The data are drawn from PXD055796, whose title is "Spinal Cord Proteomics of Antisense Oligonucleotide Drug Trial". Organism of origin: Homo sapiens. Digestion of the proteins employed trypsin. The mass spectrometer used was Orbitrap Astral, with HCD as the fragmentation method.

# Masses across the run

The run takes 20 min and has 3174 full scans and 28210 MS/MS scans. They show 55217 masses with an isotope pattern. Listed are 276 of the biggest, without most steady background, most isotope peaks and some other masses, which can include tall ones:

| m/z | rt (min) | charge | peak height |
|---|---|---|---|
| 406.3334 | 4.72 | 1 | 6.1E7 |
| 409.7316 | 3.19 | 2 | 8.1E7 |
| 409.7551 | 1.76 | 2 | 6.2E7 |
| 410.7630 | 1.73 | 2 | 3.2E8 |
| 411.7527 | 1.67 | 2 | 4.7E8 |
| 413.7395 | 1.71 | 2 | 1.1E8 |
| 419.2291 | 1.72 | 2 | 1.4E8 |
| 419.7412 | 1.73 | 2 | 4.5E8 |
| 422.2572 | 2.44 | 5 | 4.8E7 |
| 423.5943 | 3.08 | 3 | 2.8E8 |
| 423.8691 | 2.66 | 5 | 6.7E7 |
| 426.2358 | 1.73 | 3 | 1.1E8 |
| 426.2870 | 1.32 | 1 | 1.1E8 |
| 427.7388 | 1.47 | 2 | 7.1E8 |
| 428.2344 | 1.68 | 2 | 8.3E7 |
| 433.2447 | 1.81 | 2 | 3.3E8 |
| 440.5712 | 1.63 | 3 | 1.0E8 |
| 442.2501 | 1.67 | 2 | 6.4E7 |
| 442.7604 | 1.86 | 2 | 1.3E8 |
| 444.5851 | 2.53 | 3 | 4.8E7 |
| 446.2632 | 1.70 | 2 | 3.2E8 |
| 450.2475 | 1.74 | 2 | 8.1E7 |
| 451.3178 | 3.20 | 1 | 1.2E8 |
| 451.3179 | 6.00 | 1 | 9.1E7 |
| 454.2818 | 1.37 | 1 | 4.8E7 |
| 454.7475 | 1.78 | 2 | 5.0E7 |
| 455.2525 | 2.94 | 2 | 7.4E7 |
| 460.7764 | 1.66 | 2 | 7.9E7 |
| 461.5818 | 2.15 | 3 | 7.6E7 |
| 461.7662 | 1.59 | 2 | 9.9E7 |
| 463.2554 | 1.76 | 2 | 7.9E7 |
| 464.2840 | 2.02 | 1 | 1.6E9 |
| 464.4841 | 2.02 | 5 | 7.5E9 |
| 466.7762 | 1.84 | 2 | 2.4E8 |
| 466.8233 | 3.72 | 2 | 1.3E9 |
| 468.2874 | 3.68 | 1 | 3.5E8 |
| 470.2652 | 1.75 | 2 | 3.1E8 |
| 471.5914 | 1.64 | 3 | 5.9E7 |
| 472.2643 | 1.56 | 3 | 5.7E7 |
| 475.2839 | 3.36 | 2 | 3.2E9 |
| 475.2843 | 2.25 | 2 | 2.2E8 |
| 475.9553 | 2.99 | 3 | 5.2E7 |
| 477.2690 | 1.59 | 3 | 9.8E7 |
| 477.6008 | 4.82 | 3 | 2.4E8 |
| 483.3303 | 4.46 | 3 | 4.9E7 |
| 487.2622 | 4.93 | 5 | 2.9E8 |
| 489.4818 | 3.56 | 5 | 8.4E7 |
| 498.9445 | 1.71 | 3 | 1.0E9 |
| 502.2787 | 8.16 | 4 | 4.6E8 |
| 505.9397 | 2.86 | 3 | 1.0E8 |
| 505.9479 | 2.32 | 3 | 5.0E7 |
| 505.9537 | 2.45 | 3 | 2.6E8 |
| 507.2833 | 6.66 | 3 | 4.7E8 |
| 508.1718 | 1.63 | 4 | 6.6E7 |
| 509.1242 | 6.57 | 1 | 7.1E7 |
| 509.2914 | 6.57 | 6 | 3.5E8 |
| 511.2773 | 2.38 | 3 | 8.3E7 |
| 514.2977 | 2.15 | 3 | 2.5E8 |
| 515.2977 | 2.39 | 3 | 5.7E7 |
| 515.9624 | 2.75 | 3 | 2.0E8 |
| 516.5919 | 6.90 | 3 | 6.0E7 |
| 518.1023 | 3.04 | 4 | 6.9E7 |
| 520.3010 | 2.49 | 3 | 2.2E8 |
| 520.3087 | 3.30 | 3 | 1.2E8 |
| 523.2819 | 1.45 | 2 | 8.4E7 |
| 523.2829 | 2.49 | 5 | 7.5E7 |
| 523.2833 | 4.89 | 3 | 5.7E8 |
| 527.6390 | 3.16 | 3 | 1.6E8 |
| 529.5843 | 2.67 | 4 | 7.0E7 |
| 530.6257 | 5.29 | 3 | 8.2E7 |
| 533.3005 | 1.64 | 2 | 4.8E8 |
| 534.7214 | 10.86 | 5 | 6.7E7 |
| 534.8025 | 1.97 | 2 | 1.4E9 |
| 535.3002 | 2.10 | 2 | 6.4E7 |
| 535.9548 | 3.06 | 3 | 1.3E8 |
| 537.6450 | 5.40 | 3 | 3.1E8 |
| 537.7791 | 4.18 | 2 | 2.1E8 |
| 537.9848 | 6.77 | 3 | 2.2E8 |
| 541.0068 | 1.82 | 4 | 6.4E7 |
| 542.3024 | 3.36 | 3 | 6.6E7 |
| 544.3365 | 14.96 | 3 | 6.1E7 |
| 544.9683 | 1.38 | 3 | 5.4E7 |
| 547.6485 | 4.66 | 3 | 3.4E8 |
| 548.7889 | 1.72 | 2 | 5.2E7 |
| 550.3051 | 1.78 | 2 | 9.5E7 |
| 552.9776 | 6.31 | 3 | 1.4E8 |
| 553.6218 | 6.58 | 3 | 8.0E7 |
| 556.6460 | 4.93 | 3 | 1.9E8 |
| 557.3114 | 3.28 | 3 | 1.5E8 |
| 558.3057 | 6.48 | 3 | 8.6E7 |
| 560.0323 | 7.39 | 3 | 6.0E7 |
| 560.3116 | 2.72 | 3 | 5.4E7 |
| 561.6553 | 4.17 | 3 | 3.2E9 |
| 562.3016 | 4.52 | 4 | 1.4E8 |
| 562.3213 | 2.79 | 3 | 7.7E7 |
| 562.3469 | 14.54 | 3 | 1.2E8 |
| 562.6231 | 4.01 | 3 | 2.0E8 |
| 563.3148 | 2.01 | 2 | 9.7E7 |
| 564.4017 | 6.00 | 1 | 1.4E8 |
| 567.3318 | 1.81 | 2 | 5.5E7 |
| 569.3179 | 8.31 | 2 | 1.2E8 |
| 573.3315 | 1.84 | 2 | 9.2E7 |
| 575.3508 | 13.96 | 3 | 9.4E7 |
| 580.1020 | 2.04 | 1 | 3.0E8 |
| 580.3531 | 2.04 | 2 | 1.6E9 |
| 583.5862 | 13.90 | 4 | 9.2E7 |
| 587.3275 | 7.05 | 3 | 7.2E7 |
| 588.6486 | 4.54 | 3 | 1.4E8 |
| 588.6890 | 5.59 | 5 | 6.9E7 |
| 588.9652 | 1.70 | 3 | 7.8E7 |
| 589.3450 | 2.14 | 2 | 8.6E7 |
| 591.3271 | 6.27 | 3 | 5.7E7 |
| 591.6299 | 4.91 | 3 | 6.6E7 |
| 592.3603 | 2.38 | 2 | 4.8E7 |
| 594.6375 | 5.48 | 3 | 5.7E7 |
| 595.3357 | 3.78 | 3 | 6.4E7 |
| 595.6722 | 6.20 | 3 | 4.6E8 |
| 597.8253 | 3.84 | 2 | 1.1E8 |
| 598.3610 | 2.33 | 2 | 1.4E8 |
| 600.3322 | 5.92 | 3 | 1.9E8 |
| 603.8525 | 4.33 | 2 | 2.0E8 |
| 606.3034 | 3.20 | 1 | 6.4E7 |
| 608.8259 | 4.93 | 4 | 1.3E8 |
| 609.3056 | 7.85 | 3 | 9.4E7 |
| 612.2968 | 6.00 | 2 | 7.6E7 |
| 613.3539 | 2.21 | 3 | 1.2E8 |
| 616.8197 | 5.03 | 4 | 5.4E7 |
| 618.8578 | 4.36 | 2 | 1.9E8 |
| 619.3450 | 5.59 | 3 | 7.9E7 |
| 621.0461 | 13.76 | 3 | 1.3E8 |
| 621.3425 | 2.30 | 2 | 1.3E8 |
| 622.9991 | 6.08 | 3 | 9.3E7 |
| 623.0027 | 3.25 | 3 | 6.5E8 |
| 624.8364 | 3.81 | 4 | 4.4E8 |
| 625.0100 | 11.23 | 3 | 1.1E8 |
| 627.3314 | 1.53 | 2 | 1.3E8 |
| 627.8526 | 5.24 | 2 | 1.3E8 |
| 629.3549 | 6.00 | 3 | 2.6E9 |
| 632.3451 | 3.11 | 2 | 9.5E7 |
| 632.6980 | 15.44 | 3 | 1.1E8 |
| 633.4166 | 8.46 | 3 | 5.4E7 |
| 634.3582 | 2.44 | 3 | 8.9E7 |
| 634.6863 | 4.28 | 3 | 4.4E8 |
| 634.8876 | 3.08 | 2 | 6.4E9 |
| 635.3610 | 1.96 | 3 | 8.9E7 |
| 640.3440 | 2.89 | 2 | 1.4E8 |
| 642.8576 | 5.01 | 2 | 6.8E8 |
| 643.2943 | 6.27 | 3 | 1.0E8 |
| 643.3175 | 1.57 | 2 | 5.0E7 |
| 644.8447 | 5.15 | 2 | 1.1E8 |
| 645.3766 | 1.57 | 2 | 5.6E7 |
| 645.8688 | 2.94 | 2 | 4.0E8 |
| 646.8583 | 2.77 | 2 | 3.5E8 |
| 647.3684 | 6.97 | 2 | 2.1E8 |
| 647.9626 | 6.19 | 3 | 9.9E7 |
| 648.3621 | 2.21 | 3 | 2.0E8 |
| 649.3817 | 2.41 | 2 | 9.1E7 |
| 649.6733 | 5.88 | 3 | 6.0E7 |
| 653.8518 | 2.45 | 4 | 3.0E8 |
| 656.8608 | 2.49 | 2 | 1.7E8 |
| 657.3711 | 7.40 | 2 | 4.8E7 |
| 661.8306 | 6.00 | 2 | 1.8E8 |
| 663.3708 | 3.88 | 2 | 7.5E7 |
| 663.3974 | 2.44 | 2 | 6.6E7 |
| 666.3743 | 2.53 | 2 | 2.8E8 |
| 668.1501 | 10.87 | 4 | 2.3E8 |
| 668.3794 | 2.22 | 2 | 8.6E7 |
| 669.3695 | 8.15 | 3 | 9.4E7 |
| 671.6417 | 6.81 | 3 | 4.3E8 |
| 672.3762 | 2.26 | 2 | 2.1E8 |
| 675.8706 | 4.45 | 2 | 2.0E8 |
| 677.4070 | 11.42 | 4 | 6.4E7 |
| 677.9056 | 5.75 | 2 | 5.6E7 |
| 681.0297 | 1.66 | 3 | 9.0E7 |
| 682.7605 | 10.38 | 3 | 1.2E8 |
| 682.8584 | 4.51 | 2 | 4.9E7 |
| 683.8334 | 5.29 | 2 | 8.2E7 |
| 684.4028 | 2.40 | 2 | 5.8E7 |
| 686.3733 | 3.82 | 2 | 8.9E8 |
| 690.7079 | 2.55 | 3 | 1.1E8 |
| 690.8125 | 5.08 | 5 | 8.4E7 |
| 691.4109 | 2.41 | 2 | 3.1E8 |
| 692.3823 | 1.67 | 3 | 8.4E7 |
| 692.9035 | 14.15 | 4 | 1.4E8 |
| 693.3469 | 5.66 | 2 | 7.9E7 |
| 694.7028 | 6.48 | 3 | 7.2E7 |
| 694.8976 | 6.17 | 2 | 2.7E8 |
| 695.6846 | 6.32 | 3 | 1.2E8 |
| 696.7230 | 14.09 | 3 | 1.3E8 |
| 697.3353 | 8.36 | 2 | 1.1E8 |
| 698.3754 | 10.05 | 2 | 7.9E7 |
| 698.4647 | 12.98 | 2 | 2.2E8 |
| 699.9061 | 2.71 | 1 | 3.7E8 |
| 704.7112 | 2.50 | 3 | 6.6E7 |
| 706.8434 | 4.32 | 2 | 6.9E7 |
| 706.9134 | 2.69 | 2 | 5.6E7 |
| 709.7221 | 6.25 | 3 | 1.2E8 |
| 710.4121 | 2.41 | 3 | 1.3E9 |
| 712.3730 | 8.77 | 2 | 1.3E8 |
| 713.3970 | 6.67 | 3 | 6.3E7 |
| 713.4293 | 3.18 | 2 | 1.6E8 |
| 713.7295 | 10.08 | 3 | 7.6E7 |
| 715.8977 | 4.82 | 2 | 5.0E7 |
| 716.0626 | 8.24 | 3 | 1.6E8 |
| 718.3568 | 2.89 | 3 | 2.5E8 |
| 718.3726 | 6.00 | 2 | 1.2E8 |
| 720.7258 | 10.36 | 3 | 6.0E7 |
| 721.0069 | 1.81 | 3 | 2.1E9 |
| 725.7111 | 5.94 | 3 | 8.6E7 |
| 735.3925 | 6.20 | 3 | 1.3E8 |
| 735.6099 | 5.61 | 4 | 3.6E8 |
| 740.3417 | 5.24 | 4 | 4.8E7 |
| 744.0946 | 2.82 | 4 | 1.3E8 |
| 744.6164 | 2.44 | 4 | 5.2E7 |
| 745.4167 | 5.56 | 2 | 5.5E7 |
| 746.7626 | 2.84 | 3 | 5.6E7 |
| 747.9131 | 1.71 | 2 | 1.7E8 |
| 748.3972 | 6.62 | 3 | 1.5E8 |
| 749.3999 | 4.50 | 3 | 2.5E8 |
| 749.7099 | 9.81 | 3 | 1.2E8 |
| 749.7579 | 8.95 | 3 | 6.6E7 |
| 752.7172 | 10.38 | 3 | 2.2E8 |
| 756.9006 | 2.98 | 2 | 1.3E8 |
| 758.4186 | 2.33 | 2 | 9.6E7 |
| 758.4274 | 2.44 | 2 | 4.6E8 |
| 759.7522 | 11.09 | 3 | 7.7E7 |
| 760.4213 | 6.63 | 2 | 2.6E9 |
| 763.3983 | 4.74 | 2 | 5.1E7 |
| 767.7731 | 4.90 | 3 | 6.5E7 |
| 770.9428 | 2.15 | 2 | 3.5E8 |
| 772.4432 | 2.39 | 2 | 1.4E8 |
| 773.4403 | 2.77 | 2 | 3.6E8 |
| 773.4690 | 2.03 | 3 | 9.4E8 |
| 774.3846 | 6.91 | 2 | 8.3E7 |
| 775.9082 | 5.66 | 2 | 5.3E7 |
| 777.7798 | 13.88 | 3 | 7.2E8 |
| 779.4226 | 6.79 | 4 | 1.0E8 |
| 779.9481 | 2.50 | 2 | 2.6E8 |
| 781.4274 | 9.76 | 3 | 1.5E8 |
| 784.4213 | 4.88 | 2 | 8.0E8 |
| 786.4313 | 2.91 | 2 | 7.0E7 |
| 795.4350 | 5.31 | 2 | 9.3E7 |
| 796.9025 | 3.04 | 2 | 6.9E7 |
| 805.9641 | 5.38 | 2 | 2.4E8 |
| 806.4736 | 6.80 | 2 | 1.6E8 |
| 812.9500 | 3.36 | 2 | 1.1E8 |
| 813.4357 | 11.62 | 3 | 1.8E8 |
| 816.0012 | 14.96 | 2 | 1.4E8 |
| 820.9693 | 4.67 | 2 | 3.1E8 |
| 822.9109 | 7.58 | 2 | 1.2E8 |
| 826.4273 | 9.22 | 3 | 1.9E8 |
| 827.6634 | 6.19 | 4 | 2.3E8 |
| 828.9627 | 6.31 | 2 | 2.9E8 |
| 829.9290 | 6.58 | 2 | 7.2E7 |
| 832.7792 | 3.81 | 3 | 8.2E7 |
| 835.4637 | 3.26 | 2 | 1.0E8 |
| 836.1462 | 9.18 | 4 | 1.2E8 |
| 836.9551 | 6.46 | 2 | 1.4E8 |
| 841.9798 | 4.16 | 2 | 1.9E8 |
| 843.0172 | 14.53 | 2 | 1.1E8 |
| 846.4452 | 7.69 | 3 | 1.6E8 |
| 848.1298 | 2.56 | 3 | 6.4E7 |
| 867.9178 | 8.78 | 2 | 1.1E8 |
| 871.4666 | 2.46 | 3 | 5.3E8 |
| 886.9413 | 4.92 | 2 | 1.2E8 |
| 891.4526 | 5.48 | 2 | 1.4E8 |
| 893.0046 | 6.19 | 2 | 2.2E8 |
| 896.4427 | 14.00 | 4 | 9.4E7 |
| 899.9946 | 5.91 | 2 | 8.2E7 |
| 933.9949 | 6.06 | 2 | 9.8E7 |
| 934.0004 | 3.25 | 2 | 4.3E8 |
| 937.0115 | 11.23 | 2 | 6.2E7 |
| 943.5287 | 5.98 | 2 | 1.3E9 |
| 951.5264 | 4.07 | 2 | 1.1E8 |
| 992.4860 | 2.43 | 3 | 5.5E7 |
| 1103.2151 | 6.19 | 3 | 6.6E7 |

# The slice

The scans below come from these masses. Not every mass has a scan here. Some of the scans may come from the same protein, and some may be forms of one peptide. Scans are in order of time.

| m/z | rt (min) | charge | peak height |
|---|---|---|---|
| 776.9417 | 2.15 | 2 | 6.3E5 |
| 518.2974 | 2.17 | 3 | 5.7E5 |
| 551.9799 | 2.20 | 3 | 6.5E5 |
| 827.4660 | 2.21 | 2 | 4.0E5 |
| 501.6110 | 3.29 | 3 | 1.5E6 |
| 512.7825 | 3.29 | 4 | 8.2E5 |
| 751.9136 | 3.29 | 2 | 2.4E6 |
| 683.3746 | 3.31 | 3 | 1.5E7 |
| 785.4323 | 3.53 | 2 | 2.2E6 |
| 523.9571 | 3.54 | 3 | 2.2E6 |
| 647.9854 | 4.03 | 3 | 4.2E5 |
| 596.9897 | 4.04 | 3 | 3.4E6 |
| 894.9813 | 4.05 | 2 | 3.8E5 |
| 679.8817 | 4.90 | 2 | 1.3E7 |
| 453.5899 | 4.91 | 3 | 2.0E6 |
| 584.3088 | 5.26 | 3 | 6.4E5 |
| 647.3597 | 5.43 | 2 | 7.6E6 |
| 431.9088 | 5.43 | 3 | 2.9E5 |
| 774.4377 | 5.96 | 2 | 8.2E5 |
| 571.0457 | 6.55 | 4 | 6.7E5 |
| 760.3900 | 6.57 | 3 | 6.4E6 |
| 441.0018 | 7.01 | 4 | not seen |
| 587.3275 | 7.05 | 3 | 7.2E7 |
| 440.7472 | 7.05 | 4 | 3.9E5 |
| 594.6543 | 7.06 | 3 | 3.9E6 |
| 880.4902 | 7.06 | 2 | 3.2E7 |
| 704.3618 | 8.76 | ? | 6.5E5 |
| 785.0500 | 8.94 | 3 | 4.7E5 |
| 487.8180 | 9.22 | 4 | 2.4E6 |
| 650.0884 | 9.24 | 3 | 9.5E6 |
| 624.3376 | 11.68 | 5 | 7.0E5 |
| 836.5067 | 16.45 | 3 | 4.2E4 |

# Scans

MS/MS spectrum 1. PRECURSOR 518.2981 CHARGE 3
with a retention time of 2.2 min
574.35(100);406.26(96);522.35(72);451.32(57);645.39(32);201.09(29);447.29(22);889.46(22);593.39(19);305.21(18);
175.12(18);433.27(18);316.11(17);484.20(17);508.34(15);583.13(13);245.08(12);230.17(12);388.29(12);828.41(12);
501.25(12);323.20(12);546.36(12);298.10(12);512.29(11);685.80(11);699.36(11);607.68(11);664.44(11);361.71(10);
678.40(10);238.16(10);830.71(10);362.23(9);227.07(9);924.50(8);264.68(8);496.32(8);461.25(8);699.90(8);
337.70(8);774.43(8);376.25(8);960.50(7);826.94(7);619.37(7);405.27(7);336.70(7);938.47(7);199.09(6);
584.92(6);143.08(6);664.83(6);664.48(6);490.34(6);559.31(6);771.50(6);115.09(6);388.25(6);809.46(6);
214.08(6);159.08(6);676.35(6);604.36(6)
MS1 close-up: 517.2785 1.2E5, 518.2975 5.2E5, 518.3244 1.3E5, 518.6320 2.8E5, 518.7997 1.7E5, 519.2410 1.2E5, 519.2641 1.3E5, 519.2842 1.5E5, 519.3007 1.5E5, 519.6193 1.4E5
Labelled peaks: y1+ +K[TMTpro] 451.32, y2+ +A 522.35, y3+ +A 593.39, y4+ +A 664.44, b1+ +[TMTpro]-T 406.26, b3+ +PA 574.35, b4+ +A 645.39, b5+ +E 774.43, b6+ +D 889.46, b7+ +A 960.50, a3+ 546.36, parent-H2O+++ 512.29, int AA-CO 115.09, int AA 143.08, int AE 201.09, int ED-H2O 227.07, int ED 245.08, int AED-H2O 298.10, int AED 316.11, int PAAED 484.20, tag ion 305.21
Rank 1: [TMTpro]-TPAAEDAAAK[TMTpro], probability 99%

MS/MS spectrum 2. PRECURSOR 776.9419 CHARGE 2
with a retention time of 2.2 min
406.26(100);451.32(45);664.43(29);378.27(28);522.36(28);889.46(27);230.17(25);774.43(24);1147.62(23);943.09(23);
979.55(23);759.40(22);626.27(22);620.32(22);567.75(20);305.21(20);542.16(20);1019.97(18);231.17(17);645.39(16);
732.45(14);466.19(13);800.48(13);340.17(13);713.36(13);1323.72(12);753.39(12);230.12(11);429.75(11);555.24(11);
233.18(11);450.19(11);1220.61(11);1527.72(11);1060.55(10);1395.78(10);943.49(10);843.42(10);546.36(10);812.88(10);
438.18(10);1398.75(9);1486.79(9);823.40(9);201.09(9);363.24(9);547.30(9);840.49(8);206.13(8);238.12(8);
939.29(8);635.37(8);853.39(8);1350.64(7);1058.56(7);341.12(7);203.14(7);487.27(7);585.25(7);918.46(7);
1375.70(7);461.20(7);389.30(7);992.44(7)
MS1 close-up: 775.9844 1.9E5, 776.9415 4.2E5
Same neutral mass as scan 1, at another charge and at about the same time. The peaks in common include scan 1's b1+, b4+, b5+, b6+, y1+, y2+ and y4+.
Labelled peaks: y1+ +K[TMTpro] 451.32, y2+ +A 522.36, y4+ +AA 664.43, y7+ +AED 979.55, y9+ +PA 1147.62, b1+ +[TMTpro]-T 406.26, b4+ +PAA 645.39, b5+ +E 774.43, b6+ +D 889.46, a1+ 378.27, a3+ 546.36, int PAAEDA 555.24, tag ion 305.21
Rank 1: [TMTpro]-TPAAEDAAAK[TMTpro], probability 99%

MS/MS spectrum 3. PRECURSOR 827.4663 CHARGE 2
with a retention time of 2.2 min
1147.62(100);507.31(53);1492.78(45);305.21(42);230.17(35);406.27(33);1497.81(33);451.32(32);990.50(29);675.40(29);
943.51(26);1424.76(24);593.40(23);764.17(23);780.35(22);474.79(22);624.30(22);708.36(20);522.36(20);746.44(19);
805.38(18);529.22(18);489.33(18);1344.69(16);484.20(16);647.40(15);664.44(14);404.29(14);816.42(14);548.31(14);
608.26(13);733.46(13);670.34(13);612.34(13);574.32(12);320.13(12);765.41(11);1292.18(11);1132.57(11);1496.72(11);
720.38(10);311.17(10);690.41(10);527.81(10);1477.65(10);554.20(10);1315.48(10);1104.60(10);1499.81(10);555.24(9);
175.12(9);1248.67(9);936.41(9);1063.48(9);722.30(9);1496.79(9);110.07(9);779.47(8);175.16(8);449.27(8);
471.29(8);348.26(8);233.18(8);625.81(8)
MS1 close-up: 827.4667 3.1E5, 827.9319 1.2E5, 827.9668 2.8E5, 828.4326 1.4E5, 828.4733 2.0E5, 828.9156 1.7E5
Compared with scan 1, this peptide measures about 101.05 Da heavier. Shared peaks include scan 1's b1+, y1+, y2+, y3+ and y4+. Moved by the same mass: scan 1's b3+ to 675.40 (b4+ here), b4+ to 746.44 (b5+ here), b6+ to 990.50 (b7+ here).
Labelled peaks: y1+ +K[TMTpro] 451.32, y2+ +A 522.36, y3+ +A 593.40, y4+ +A 664.44, y5+ +D 779.47, y9+ 1147.62, y9++ 574.32, y10+ +T 1248.67, b1+ +[TMTpro]-T 406.27, b2+ +T 507.31, b4+ +PA 675.40, b5+ +A 746.44, b7+ +ED 990.50, b9+ +AA 1132.57, y4-NH3+ 647.40, int PAAEDA 555.24, tag ion 305.21
Rank 1: [TMTpro]-TTPAAEDAAAK[TMTpro], probability 99%

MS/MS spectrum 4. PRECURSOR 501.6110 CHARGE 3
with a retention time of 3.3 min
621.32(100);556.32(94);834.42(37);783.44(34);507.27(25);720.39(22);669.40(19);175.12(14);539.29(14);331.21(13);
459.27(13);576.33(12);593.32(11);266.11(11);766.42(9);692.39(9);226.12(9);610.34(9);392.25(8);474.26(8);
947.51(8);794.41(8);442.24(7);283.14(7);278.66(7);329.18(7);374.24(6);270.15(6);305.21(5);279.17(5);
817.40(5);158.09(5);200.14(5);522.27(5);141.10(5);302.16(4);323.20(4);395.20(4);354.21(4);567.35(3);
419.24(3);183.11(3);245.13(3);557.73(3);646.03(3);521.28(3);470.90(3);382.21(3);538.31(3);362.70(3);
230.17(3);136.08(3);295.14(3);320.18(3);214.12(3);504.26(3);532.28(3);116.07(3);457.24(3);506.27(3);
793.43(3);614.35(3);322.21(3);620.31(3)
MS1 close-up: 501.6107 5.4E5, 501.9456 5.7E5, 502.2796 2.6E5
Labelled peaks: y1+ +R 175.12, y3+ +GV 331.21, y4+ +Q 459.27, y5+ +P 556.32, y5++ 278.66, y6+ +L 669.40, y7+ +N 783.44, b1+ +[TMTpro]-S 392.25, b2+ +D 507.27, b3+ +N 621.32, b4+ +V 720.39, b5+ +N 834.42, b6+ +L 947.51, y1-NH3+ 158.09, y4-NH3+ 442.24, y5-NH3+ 539.29, y5-NH3++ 270.15, y7-NH3+ 766.42, b5-NH3+ 817.40, a3+ 593.32, a4+ 692.39, int NV 214.12, int PQ 226.12, int PQG 283.14, int PQGV 382.21, tag ion 305.21
Rank 1: [TMTpro]-SDNVNLPQGVR, probability 99%

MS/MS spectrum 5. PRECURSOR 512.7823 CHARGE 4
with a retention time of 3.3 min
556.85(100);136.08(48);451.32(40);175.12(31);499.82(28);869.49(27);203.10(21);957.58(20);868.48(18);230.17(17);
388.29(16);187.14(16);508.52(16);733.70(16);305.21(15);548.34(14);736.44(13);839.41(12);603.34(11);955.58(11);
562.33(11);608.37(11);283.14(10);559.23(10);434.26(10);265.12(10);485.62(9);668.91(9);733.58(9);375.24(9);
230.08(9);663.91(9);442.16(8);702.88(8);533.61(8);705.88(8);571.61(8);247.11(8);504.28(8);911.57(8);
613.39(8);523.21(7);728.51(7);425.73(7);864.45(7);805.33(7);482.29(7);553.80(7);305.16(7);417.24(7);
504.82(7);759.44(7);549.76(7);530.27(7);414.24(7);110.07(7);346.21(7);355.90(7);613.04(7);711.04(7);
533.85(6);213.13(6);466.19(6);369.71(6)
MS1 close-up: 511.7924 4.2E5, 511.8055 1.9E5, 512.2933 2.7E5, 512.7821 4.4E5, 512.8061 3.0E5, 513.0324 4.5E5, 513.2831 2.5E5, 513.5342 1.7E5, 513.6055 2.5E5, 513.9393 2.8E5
Labelled peaks: y1+ +K[TMTpro] 451.32, y3++ +DK[TMTpro] 499.82, y4++ +N 556.85, y5++ +L 613.39, y6++ +T 663.91, b6+ 559.23, y4-NH3++ 548.34, y7-H2O++ 736.44, b5-H2O+ 442.16, b8-H2O+ 805.33, a2+ 203.10, parent-NH3++++ 508.52, Y immonium 136.08, tag ion 305.21
Rank 1: TEGDGVYTLNDK[TMTpro]K[TMTpro], probability 99%

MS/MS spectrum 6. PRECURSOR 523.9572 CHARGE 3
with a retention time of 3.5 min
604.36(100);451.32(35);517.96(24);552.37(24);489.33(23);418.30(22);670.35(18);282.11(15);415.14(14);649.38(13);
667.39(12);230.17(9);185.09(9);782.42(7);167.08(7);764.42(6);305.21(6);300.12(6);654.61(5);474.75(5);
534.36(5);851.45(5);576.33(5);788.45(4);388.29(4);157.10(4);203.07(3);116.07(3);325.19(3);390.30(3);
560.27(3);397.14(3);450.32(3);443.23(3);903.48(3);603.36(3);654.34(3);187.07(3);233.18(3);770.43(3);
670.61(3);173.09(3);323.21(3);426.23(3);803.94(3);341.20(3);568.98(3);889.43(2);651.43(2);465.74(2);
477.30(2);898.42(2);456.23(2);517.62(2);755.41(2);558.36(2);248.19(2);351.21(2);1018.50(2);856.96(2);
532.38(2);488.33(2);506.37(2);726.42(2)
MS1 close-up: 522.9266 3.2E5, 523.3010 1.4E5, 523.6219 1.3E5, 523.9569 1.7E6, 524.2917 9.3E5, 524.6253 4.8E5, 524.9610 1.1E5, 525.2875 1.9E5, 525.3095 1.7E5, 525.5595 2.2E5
Labelled peaks: y1+ +K[TMTpro] 451.32, y2+ +T 552.37, y3+ +D 667.39, y4+ +D 782.42, b1+ +[TMTpro]-L 418.30, b2+ +A 489.33, b3+ +D 604.36, b5+ +PS 788.45, b7+ +DD 1018.50, y2-H2O+ 534.36, y3-H2O+ 649.38, y3-H2O++ 325.19, y5-H2O+ 851.45, y5-H2O++ 426.23, y6-H2O++ 474.75, b5-H2O+ 770.43, a1+ 390.30, parent-H2O+++ 517.96, int PS-CO 157.10, int PS-H2O 167.08, int PS 185.09, int AD 187.07, int SD 203.07, int DPS-H2O 282.11, int DPS 300.12, int DPSD 415.14, tag ion 305.21
Rank 1: [TMTpro]-LADPSDDTK[TMTpro], probability 99%

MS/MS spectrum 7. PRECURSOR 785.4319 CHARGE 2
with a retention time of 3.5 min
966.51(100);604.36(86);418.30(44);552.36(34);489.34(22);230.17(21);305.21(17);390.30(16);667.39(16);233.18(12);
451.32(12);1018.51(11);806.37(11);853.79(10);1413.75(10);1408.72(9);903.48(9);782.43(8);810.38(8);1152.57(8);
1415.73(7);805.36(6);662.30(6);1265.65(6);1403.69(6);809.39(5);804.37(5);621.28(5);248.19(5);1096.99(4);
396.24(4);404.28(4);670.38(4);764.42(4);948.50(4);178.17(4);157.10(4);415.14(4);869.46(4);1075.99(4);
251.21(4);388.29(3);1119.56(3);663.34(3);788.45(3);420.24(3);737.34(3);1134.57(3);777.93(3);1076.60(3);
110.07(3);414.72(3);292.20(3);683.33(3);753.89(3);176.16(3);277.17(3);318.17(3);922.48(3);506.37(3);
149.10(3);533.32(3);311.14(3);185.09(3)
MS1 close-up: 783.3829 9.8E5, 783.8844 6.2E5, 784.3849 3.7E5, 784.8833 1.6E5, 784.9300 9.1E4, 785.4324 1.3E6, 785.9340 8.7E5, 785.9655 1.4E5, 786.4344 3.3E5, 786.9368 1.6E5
Same neutral mass as scan 6, in a different charge state and at about the same time. Recurring here: scan 6's b2+, b3+, b5+, b7+, y1+, y2+, y3+ and y4+.
Labelled peaks: y1+ +K[TMTpro] 451.32, y2+ +T 552.36, y3+ +D 667.39, y4+ +D 782.43, y5+ +S 869.46, y6+ +P 966.51, y8+ +AD 1152.57, b1+ +[TMTpro]-L 418.30, b2+ +A 489.34, b3+ +D 604.36, b5+ +PS 788.45, b6+ +D 903.48, b7+ +D 1018.51, b8+ +T 1119.56, y4-H2O+ 764.42, y6-H2O+ 948.50, y8-H2O+ 1134.57, a1+ 390.30, int PS-CO 157.10, int PS 185.09, int DPSD 415.14, tag ion 305.21
Rank 1: [TMTpro]-LADPSDDTK[TMTpro], probability 99%

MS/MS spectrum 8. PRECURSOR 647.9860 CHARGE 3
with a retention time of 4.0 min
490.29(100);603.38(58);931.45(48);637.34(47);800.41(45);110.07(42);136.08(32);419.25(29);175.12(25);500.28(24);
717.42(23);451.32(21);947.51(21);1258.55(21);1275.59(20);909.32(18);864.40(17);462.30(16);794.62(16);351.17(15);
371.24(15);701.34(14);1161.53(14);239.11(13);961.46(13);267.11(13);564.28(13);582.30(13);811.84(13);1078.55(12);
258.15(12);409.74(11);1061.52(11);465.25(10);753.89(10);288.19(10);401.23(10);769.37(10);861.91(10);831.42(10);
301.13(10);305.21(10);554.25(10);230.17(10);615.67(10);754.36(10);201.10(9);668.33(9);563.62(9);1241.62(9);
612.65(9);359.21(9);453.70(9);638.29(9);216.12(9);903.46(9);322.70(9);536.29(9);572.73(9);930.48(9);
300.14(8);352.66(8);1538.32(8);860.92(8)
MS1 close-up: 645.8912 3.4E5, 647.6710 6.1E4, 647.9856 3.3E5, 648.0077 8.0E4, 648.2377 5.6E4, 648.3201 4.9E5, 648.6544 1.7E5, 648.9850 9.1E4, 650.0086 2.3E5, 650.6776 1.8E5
Labelled peaks: y1+ +R 175.12, y4+ +EIM[Oxidation] 564.28, y5+ +H 701.34, y5++ 351.17, y6+ +Y 864.40, b1+ +[TMTpro]-N 419.25, b2+ +A 490.29, b3+ +I 603.38, b4+ +N 717.42, b6+ +TE 947.51, b7+ +M 1078.55, b8+ +Y 1241.62, b10++ +HE 754.36, y2-CH4SO+ 258.15, y3-CH4SO+ 371.24, y4-CH4SO+ 500.28, y5-CH4SO+ 637.34, y6-CH4SO+ 800.41, y7-CH4SO+ 931.45, y9-CH4SO+ 1161.53, b6-NH3+ 930.48, b7-NH3+ 1061.52, a2+ 462.30, int HE-CO 239.11, int HE 267.11, int YH 301.13, H immonium 110.07, Y immonium 136.08, tag ion 305.21
Rank 1: [TMTpro]-NAINTEMYHEIM[Oxidation]R, probability 99%

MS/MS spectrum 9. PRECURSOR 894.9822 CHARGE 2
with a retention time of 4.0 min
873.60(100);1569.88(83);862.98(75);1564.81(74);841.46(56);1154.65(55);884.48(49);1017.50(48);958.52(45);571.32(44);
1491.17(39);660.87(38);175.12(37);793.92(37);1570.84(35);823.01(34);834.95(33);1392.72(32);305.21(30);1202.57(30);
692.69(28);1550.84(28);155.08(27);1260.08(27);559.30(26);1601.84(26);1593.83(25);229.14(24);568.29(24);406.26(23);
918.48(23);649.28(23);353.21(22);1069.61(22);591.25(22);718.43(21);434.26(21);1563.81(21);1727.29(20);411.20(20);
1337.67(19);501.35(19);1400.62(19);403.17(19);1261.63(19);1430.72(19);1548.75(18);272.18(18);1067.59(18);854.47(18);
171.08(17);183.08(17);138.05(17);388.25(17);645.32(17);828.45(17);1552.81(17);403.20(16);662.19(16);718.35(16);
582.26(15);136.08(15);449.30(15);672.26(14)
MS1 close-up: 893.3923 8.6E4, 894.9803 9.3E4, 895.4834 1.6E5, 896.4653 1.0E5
Labelled peaks: y1+ +R 175.12, y8+ 958.52, b1+ +[TMTpro]-E 434.26, b2+ +H 571.32, b3+ +M[Oxidation] 718.35, b7+ 1202.57, y10-CH4SO+ 1154.65, b11-CH4SO+ 1550.84, a1+ 406.26, parent-CH4SO++ 862.98, tag ion 305.21
Rank 1: [TMTpro]-EHM[Oxidation]IQNEVSILR, probability 90%

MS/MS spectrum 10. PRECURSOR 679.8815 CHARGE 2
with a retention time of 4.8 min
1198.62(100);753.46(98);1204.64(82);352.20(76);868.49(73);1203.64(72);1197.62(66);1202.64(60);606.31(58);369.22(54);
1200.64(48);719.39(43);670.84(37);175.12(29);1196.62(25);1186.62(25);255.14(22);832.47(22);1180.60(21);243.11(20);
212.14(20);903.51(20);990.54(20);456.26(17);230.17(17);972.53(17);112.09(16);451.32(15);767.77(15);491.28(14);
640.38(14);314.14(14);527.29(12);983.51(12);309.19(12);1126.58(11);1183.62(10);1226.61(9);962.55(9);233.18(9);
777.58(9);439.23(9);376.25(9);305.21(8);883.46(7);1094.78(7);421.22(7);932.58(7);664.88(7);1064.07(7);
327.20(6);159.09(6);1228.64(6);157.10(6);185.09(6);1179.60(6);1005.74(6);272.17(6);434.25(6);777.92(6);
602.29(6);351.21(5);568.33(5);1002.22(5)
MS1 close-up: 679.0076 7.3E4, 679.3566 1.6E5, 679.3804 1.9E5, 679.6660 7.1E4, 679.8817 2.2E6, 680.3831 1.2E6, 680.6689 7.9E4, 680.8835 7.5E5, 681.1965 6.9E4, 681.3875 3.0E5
Labelled peaks: y1+ +R 175.12, y2+ +P 272.17, y3+ +P 369.22, y4+ +S 456.26, y5+ +A 527.29, y6+ +L 640.38, y7+ +I 753.46, y8+ +D 868.49, y9+ +D 983.51, b1+ +[TMTpro]-A 376.25, b2+ +D 491.28, b3+ +D 606.31, b4+ +I 719.39, b5+ +L 832.47, b6+ +A 903.51, b7+ +S 990.54, y2-NH3+ 255.14, y3-H2O+ 351.21, y3-NH3+ 352.20, y4-NH3+ 439.23, b7-H2O+ 972.53, a7+ 962.55, int SP 185.09, R-NH3 immonium 112.09, tag ion 305.21
Rank 1: [TMTpro]-ADDILASPPR, probability 99%

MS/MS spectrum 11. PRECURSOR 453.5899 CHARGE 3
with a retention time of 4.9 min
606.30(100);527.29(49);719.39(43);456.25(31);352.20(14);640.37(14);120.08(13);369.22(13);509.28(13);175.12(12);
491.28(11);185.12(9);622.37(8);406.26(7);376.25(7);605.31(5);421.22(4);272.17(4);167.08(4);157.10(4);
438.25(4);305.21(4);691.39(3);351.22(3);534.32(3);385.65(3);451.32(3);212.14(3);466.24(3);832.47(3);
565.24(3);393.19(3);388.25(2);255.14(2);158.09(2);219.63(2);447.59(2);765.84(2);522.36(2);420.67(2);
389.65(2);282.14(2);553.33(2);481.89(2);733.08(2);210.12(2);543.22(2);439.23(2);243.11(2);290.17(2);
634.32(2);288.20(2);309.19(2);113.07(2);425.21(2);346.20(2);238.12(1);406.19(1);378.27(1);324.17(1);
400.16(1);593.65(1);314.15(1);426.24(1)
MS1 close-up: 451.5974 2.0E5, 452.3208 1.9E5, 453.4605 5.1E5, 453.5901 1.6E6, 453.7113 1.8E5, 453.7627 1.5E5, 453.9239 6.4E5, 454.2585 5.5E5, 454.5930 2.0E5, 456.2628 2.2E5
The same neutral mass as scan 10, in a different charge state and at about the same time. Shared peaks include scan 10's b4+, b5+, y1+, y2+, y3+, y4+, y5+ and y6+.
Labelled peaks: y1+ +R 175.12, y2+ +P 272.17, y3+ +P 369.22, y3++ 185.12, y4+ +S 456.25, y5+ +A 527.29, y6+ +L 640.37, y8+++ +DI 290.17, b1+ +[TMTpro]-A 376.25, b2+ +D 491.28, b3+ +D 606.30, b4+ +I 719.39, b5+ +L 832.47, y1-NH3+ 158.09, y2-NH3+ 255.14, y3-H2O+ 351.22, y3-NH3+ 352.20, y4-H2O+ 438.25, y4-NH3+ 439.23, y4-H2O++ 219.63, y5-H2O+ 509.28, y6-H2O+ 622.37, a4+ 691.39, parent-H2O+++ 447.59, int SPP 282.14, tag ion 305.21
Rank 1: [TMTpro]-ADDILASPPR, probability 99%

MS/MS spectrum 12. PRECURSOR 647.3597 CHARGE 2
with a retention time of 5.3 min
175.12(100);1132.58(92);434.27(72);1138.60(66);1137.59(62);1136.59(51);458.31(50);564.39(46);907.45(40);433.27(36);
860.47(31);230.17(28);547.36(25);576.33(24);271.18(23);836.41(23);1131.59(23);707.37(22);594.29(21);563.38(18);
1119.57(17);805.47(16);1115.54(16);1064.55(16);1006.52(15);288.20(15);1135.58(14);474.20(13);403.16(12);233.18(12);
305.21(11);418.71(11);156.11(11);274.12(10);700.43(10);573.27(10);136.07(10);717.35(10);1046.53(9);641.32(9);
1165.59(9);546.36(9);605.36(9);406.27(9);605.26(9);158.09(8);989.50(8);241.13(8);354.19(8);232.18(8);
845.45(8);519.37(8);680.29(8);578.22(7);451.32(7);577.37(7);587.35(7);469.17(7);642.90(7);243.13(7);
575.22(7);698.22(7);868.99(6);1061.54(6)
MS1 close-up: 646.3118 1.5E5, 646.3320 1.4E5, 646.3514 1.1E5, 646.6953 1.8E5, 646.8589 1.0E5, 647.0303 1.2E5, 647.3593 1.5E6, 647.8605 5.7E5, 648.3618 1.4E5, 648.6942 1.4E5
Labelled peaks: y1+ +R 175.12, y2+ +I 288.20, y4+ +AV 458.31, y5+ +E 587.35, y6+ +I 700.43, y7+ +C[Carbamidomethyl] 860.47, b2+ +[TMTpro]-EC[Carbamidomethyl] 594.29, b3+ +I 707.37, b4+ +E 836.41, b5+ +A 907.45, b6+ +V 1006.52, y1-NH3+ 158.09, y2-NH3+ 271.18, int C[Carbamidomethyl]IE 403.16, int C[Carbamidomethyl]IEA 474.20, tag ion 305.21
Rank 1: [TMTpro]-EC[Carbamidomethyl]IEAVIR, probability 99%

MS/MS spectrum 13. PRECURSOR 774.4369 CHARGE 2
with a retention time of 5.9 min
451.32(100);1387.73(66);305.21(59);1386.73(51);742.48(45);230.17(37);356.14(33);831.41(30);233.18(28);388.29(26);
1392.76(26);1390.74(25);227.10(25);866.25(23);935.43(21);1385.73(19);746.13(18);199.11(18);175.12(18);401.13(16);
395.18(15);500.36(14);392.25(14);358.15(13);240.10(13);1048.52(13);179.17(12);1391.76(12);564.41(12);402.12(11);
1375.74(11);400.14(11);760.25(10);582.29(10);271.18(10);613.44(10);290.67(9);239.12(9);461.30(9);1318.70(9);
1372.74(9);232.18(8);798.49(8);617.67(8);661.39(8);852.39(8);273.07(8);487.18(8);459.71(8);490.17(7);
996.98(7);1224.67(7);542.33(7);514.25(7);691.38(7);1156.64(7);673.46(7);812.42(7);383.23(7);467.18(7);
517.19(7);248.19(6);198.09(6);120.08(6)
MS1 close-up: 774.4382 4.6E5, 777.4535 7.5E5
Labelled peaks: y1+ +R 175.12, y4+ +LVI 500.36, y5+ +I 613.44, y6+ +E 742.48, y10+ 1156.64, b1+ +[TMTpro]-S 392.25, b4+ +GNQ 691.38, b6+ +DE 935.43, b7+ +I 1048.52, y2-NH3+ 271.18, tag ion 305.21
Rank 1: [TMTpro]-SGNQDEILVIR, probability 85%

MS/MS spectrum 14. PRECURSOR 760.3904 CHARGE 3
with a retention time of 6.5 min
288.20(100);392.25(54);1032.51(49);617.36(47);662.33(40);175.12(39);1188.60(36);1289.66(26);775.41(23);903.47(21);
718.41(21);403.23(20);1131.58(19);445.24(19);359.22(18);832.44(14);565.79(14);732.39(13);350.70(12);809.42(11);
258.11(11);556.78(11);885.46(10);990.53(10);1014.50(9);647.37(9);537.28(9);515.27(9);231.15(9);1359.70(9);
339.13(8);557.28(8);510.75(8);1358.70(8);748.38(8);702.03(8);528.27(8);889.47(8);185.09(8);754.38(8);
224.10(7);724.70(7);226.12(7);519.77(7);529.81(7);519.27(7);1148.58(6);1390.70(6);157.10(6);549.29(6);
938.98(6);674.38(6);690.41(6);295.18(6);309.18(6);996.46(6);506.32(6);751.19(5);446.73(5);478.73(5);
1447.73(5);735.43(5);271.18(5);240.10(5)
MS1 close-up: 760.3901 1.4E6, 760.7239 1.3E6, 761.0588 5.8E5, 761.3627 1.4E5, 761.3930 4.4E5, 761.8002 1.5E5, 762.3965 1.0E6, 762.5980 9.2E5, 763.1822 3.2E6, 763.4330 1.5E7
Labelled peaks: y1+ +R 175.12, y2+ +I 288.20, y3+ +D 403.23, y5+ +C[Carbamidomethyl]V 662.33, y6+ +I 775.41, y7+ +Q 903.47, y8+ +E 1032.51, y9+ +V 1131.58, y10+ +G 1188.60, y11+ +T 1289.66, y12+ +T 1390.70, y13+ +G 1447.73, b1+ +[TMTpro]-S 392.25, b3+ +PQ 617.36, b4+ +T 718.41, b5+ +N 832.44, b6+ +G 889.47, b7+ +T 990.53, b9+ +TG 1148.58, y2-NH3+ 271.18, y7-H2O+ 885.46, y8-H2O+ 1014.50, b11-H2O+ 1358.70, a4+ 690.41, parent-H2O+++ 754.38, int GV 157.10, int PQ 226.12, int EQ-H2O 240.10, int EQ 258.11, b11-H2O+ iso1 1359.70
Rank 1: [TMTpro]-SPQTNGTTGVEQIC[Carbamidomethyl]VDIR, probability 99%

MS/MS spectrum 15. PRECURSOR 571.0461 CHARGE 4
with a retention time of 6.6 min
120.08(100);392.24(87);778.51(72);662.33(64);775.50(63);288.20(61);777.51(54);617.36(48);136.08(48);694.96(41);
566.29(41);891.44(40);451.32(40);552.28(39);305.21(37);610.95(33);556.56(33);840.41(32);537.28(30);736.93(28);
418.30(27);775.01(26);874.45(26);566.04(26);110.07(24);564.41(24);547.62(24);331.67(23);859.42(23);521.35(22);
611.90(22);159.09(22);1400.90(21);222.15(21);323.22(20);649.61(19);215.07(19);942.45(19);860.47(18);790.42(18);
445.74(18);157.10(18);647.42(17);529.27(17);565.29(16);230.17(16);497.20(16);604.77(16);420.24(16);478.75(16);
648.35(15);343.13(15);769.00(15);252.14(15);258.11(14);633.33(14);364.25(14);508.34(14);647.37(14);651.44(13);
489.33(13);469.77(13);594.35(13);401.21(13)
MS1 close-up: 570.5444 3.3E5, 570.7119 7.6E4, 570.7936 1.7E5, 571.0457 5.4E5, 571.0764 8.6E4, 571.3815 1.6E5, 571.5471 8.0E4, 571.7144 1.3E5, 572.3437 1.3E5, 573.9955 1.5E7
Labelled peaks: y2+ +IR 288.20, y5+ +C[Carbamidomethyl]VD 662.33, y5++ 331.67, y9++ 566.29, b1+ +[TMTpro]-S 392.24, b3+ +PQ 617.36, a1+ 364.25, parent-H2O++++ 566.04, tag ion 305.21
Rank 1: [TMTpro]-SPQTNGTTGVEQIC[Carbamidomethyl]VDIR with an M+2 precursor, probability 50%

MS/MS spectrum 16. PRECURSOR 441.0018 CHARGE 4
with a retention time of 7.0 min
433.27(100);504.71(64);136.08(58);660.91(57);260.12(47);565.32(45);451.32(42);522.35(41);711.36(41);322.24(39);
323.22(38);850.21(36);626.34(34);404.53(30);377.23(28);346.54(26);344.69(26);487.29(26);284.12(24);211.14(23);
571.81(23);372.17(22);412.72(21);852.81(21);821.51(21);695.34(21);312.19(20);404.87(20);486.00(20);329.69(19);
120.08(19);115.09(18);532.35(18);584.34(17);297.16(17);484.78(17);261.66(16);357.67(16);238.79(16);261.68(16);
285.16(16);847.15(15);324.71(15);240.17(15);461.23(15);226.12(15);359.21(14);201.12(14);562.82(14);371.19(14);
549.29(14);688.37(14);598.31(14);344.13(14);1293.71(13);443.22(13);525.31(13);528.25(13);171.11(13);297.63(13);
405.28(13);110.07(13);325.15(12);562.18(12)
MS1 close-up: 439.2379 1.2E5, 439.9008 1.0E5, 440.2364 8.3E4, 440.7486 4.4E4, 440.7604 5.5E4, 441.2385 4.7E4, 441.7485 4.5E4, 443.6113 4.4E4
Labelled peaks: y1+ +K[TMTpro] 451.32, y2+ +A 522.35, y2++ 261.68, y5+ +DAI 821.51, y7++ +ID 525.31, b1+ +[TMTpro]-Q 433.27, b3+ +YD 711.36, a1+ 405.28, int DAIA 371.19, Y immonium 136.08
Rank 1: [TMTpro]-QYDIDDAIAK[TMTpro] with an M+1 precursor, probability 90%

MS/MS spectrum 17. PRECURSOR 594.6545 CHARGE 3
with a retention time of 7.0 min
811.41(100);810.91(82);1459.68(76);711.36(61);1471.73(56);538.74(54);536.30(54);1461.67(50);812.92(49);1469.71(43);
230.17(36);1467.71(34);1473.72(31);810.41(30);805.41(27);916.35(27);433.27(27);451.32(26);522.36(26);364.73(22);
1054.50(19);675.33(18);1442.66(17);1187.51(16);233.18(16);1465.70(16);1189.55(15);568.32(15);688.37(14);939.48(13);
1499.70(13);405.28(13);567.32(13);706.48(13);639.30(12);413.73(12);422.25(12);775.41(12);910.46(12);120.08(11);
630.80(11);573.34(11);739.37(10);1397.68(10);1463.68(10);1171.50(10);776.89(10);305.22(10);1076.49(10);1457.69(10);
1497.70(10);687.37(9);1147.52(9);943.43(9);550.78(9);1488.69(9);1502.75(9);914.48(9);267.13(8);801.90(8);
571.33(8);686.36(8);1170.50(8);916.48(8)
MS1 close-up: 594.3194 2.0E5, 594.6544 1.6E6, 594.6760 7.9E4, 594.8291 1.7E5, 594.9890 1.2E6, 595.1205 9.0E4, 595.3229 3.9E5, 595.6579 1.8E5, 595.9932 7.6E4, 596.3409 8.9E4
Labelled peaks: y1+ +K[TMTpro] 451.32, y2+ +A 522.36, y4+ +AI 706.48, y5++ +D[Cation:Na] 422.25, y7++ +ID 536.30, b1+ +[TMTpro]-Q 433.27, b3+ +YD 711.36, b5+ +ID 939.48, b6+ +D[Cation:Na] 1076.49, b7+ +A 1147.52, y5-NH3++ 413.73, a1+ 405.28, tag ion 305.22
Rank 1: [TMTpro]-QYDIDDAIAK[TMTpro], carrying a sodium ion in place of a proton (+21.982 Da) at an undetermined site, probability 90%

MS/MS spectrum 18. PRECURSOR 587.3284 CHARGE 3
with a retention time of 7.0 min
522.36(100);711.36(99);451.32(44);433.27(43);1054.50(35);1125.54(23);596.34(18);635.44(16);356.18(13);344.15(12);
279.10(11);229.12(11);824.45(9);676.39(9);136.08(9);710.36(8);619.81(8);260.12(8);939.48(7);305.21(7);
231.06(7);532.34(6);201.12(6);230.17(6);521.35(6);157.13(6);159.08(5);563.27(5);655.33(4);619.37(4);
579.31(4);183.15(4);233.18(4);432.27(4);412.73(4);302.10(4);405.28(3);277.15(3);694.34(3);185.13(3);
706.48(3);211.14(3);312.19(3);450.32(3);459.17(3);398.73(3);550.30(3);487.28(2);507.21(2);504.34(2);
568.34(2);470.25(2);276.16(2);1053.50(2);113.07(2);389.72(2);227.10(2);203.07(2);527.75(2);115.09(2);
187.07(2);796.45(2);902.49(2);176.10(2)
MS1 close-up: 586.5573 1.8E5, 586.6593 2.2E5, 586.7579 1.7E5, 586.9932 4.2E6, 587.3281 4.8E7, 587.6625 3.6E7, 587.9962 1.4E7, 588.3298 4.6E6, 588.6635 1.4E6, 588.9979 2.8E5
Against scan 17, the neutral mass is about 21.98 Da lighter. Shared peaks include that scan's b1+, b3+, b5+, y1+, y2+ and y4+. Moved by the same mass: scan 17's b6+ to 1054.50, b7+ to 1125.54.
Labelled peaks: y1+ +K[TMTpro] 451.32, y2+ +A 522.36, y3+ +I 635.44, y4+ +A 706.48, b1+ +[TMTpro]-Q 433.27, b2+ +Y 596.34, b3+ +D 711.36, b4+ +I 824.45, b5+ +D 939.48, b6+ +D 1054.50, b7+ +A 1125.54, y2-H2O+ 504.34, b2-NH3+ 579.31, b3-NH3+ 694.34, a1+ 405.28, a2+ 568.34, a4+ 796.45, int AI-CO 157.13, int DA-CO 159.08, int AI 185.13, int DA 187.07, int DI-CO 201.12, int DD-CO 203.07, int DI 229.12, int DD 231.06, int YD 279.10, int DDA 302.10, int DID 344.15, int DIDD 459.17, int YDID 507.21, Y immonium 136.08, tag ion 305.21
Rank 1: [TMTpro]-QYDIDDAIAK[TMTpro], probability 99%

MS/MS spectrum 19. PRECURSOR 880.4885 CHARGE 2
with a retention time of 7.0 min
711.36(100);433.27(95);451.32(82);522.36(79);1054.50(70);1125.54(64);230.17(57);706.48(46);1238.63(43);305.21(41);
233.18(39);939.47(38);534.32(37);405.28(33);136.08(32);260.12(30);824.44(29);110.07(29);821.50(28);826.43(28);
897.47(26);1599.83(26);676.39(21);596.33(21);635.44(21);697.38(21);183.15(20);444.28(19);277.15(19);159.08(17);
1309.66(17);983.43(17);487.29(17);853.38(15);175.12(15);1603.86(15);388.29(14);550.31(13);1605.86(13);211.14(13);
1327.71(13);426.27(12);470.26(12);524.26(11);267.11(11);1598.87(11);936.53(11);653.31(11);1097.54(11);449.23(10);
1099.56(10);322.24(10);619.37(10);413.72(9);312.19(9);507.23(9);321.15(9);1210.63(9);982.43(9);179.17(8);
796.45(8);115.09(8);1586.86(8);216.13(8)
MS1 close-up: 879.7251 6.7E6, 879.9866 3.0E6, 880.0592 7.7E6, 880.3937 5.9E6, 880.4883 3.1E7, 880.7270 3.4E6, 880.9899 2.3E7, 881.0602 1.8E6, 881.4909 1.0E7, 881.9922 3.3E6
Same neutral mass as scan 18, at another charge and at about the same time. Recurring here: scan 18's b4+, b5+, b6+, b7+, y1+, y2+, y3+ and y4+.
Labelled peaks: y1+ +K[TMTpro] 451.32, y2+ +A 522.36, y3+ +I 635.44, y4+ +A 706.48, y5+ +D 821.50, y6+ +D 936.53, y9+ +YDI 1327.71, b1+ +[TMTpro]-Q 433.27, b2+ +Y 596.33, b3+ +D 711.36, b4+ +I 824.44, b5+ +D 939.47, b6+ +D 1054.50, b7+ +A 1125.54, b8+ +I 1238.63, b9+ +A 1309.66, a1+ 405.28, a4+ 796.45, a7+ 1097.54, a8+ 1210.63, Y immonium 136.08, tag ion 305.21
Rank 1: [TMTpro]-QYDIDDAIAK[TMTpro], probability 99%

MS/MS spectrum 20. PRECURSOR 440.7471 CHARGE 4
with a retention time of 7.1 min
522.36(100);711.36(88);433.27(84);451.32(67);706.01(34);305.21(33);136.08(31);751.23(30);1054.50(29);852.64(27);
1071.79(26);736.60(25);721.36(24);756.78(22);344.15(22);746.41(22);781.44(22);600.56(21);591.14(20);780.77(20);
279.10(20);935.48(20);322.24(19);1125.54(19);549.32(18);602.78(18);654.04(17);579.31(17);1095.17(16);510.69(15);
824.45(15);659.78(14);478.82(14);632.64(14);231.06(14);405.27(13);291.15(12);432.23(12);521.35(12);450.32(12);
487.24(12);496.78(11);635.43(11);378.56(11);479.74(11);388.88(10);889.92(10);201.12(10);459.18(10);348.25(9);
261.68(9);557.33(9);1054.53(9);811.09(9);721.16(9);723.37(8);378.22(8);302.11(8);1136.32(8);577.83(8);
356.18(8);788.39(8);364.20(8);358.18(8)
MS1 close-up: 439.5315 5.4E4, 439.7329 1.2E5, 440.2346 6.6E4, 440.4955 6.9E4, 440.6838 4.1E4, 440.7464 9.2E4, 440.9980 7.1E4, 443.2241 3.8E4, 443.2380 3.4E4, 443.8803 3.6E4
The same neutral mass as scan 19, in a different charge state and at about the same time. Shared peaks include scan 19's b1+, b3+, b4+, b6+, b7+, y1+, y2+ and y3+.
Labelled peaks: y1+ +K[TMTpro] 451.32, y2+ +A 522.36, y2++ 261.68, y3+ +I 635.43, b1+ +[TMTpro]-Q 433.27, b3+ +YD 711.36, b4+ +I 824.45, b6+ +DD 1054.50, b7+ +A 1125.54, b2-NH3+ 579.31, a1+ 405.27, int DID 344.15, Y immonium 136.08, tag ion 305.21
Rank 1: [TMTpro]-QYDIDDAIAK[TMTpro], probability 99%

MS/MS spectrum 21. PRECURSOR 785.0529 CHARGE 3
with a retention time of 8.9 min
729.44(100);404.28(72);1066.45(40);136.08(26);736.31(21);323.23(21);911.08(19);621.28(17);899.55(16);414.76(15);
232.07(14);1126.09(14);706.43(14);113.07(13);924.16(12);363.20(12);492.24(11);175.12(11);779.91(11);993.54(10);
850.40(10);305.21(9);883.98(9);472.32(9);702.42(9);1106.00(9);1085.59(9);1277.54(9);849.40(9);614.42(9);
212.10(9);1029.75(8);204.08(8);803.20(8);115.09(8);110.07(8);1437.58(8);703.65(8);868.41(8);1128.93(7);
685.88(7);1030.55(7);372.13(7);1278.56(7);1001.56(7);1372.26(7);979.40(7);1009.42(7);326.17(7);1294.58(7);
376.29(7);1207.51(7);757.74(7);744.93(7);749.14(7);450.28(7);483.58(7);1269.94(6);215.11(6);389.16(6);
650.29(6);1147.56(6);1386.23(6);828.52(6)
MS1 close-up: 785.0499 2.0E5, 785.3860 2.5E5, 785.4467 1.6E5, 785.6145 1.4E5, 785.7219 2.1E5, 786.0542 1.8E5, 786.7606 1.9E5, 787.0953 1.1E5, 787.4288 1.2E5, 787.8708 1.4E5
Labelled peaks: y1+ +R 175.12, y3+ +TS 363.20, y4+ +E 492.24, y5+ +E 621.28, y6+ +D 736.31, y7+ +L 849.40, y8+ +C[Carbamidomethyl] 1009.42, y9+ +G 1066.45, b1+ +[TMTpro]-V 404.28, b3+ +PL 614.42, b4+ +D 729.44, b5+ +V 828.52, b6+ +A 899.55, a1+ 376.29, int AC[Carbamidomethyl]-CO 204.08, int AC[Carbamidomethyl] 232.07, int PLD 326.17, y7+ iso1 850.40
Rank 1: [TMTpro]-VPLDVAC[Carbamidomethyl]ARGC[Carbamidomethyl]LDEETSR with an M+1 precursor, probability 90%

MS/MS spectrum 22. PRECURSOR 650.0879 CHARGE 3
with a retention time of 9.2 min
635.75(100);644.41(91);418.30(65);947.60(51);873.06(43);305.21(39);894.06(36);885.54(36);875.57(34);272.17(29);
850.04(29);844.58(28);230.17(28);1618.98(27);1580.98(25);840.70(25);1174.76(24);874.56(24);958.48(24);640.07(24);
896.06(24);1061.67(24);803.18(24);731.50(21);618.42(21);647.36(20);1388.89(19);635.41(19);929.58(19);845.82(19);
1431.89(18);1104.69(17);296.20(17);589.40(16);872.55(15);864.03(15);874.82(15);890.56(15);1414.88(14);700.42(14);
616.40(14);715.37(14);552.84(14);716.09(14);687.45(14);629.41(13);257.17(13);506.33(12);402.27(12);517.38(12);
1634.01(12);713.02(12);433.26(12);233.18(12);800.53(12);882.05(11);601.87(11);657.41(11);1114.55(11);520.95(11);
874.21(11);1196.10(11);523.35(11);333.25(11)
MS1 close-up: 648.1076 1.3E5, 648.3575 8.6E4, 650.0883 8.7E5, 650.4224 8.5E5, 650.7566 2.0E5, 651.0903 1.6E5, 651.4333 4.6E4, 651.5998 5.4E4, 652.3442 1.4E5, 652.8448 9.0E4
Labelled peaks: y2+ +PR 272.17, y4++ +VK[TMTpro] 402.27, y6+ +SG 947.60, y7+ +R[Deamidated] 1104.69, y7++ 552.84, y10+ +TII 1431.89, b1+ +[TMTpro]-L 418.30, b2+ +V 517.38, b3+ +T 618.42, b4+ +I 731.50, b5+ +I 844.58, y3-NH3+ 687.45, y6-H2O+ 929.58, y9-NH3++ 657.41, y10-NH3+ 1414.88, parent-NH3+++ 644.41, int GVK[TMTpro] 589.40, tag ion 305.21
Rank 1: [TMTpro]-LVTIIR[Deamidated]SGVK[TMTpro]PR, probability 90%

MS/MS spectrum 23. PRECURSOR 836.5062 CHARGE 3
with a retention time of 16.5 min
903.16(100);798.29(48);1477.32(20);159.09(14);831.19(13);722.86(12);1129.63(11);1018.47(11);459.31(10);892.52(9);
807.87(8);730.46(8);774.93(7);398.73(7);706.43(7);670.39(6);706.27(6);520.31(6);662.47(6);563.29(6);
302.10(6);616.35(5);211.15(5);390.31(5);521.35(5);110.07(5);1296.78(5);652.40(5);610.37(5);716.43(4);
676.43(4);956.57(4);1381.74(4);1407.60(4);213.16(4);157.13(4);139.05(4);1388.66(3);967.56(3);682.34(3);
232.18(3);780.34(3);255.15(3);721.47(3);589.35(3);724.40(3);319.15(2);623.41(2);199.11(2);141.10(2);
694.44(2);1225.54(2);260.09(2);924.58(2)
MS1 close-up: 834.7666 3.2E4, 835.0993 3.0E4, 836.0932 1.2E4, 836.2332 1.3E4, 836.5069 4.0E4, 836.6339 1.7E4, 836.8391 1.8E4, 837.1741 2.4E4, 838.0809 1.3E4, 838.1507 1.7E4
Labelled peaks: y3+ +TAK[TMTpro] 623.41, y4+ +A 694.44, y6+ +VY 956.57, y10+ 1296.78, b3+ +[TMTpro]-GAS 520.31, b5+ +PI 730.46, y4-H2O+ 676.43, b8-H2O+ 967.56
Rank 1: [TMTpro]-GASPIGPTLLAGLVVYATAK[TMTpro], probability 90%

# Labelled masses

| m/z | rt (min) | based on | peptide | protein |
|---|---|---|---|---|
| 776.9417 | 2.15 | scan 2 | [TMTpro]-TPAAEDAAAK[TMTpro] | GAP43 |
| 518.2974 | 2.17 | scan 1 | [TMTpro]-TPAAEDAAAK[TMTpro] | GAP43 |
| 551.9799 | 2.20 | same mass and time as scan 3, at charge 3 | [TMTpro]-TTPAAEDAAAK[TMTpro] | GAP43 |
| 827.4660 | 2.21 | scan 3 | [TMTpro]-TTPAAEDAAAK[TMTpro] | GAP43 |
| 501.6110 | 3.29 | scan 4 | [TMTpro]-SDNVNLPQGVR | DCLK1 (or a close relative) |
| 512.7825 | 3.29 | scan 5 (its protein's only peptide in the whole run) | TEGDGVYTLNDK[TMTpro]K[TMTpro] | HP (or a close relative) (rests on one peptide) |
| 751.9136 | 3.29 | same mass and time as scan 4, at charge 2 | [TMTpro]-SDNVNLPQGVR | DCLK1 (or a close relative) |
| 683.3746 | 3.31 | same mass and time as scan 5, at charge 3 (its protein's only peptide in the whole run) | TEGDGVYTLNDK[TMTpro]K[TMTpro] | HP (or a close relative) (rests on one peptide) |
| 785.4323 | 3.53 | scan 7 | [TMTpro]-LADPSDDTK[TMTpro] | PLEC (or a close relative) |
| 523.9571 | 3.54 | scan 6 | [TMTpro]-LADPSDDTK[TMTpro] | PLEC (or a close relative) |
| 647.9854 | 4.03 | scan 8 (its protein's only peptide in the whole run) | [TMTpro]-NAINTEMYHEIM[Oxidation]R | ECI2 (rests on one peptide) |
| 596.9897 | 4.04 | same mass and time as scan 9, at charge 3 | [TMTpro]-EHM[Oxidation]IQNEVSILR | DCLK1 |
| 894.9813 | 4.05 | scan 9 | [TMTpro]-EHM[Oxidation]IQNEVSILR | DCLK1 |
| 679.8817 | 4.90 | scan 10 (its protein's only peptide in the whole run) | [TMTpro]-ADDILASPPR | COL18A1 (rests on one peptide) |
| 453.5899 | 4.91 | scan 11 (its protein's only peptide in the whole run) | [TMTpro]-ADDILASPPR | COL18A1 (rests on one peptide) |
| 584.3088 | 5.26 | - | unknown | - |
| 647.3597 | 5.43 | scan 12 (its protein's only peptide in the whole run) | [TMTpro]-EC[Carbamidomethyl]IEAVIR | GPT (rests on one peptide) |
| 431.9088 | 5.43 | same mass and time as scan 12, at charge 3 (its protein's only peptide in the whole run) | [TMTpro]-EC[Carbamidomethyl]IEAVIR | GPT (rests on one peptide) |
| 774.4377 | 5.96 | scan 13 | [TMTpro]-SGNQDEILVIR | DNM1 |
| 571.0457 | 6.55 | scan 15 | [TMTpro]-SPQTNGTTGVEQIC[Carbamidomethyl]VDIR with an M+2 precursor (only a guess) | GPM6B, if the peptide is right |
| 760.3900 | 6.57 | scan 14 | [TMTpro]-SPQTNGTTGVEQIC[Carbamidomethyl]VDIR | GPM6B |
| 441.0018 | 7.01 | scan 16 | [TMTpro]-QYDIDDAIAK[TMTpro] with an M+1 precursor | PLEC |
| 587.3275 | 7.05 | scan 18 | [TMTpro]-QYDIDDAIAK[TMTpro] | PLEC |
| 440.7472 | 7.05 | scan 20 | [TMTpro]-QYDIDDAIAK[TMTpro] | PLEC |
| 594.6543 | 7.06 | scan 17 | [TMTpro]-QYDIDDAIAK[TMTpro] with a sodium ion in place of a proton (+21.982 Da) (unlocalised) | PLEC |
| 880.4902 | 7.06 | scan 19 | [TMTpro]-QYDIDDAIAK[TMTpro] | PLEC |
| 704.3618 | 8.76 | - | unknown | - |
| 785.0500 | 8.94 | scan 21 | [TMTpro]-VPLDVAC[Carbamidomethyl]ARGC[Carbamidomethyl]LDEETSR with an M+1 precursor | PLEC |
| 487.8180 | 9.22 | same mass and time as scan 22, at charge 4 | [TMTpro]-LVTIIR[Deamidated]SGVK[TMTpro]PR | DCLK1 (or a close relative) |
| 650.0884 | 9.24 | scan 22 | [TMTpro]-LVTIIR[Deamidated]SGVK[TMTpro]PR | DCLK1 (or a close relative) |
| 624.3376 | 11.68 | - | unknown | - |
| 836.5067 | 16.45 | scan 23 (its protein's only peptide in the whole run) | [TMTpro]-GASPIGPTLLAGLVVYATAK[TMTpro] | ABCD2 (rests on one peptide) |

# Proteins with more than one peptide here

- Scans 1, 2 and 3: 2 peptides of Neuromodulin (GAP43, P17677). These scans cover residues 180-190 of its 238 residues.
- Scans 4, 9 and 22: 3 peptides of Serine/threonine-protein kinase DCLK1 (DCLK1, O15075). These scans cover residues 96-106, 187-198 and 430-441 of its 740 residues. 2 of the peptides could also come from a close relative.
- Scans 6, 7, 16, 17, 18, 19, 20 and 21: 3 peptides of Plectin (PLEC, Q15149). These scans cover residues 2980-2988, 3289-3306 and 4339-4348 of its 4684 residues. 1 of the peptides could also come from a close relative.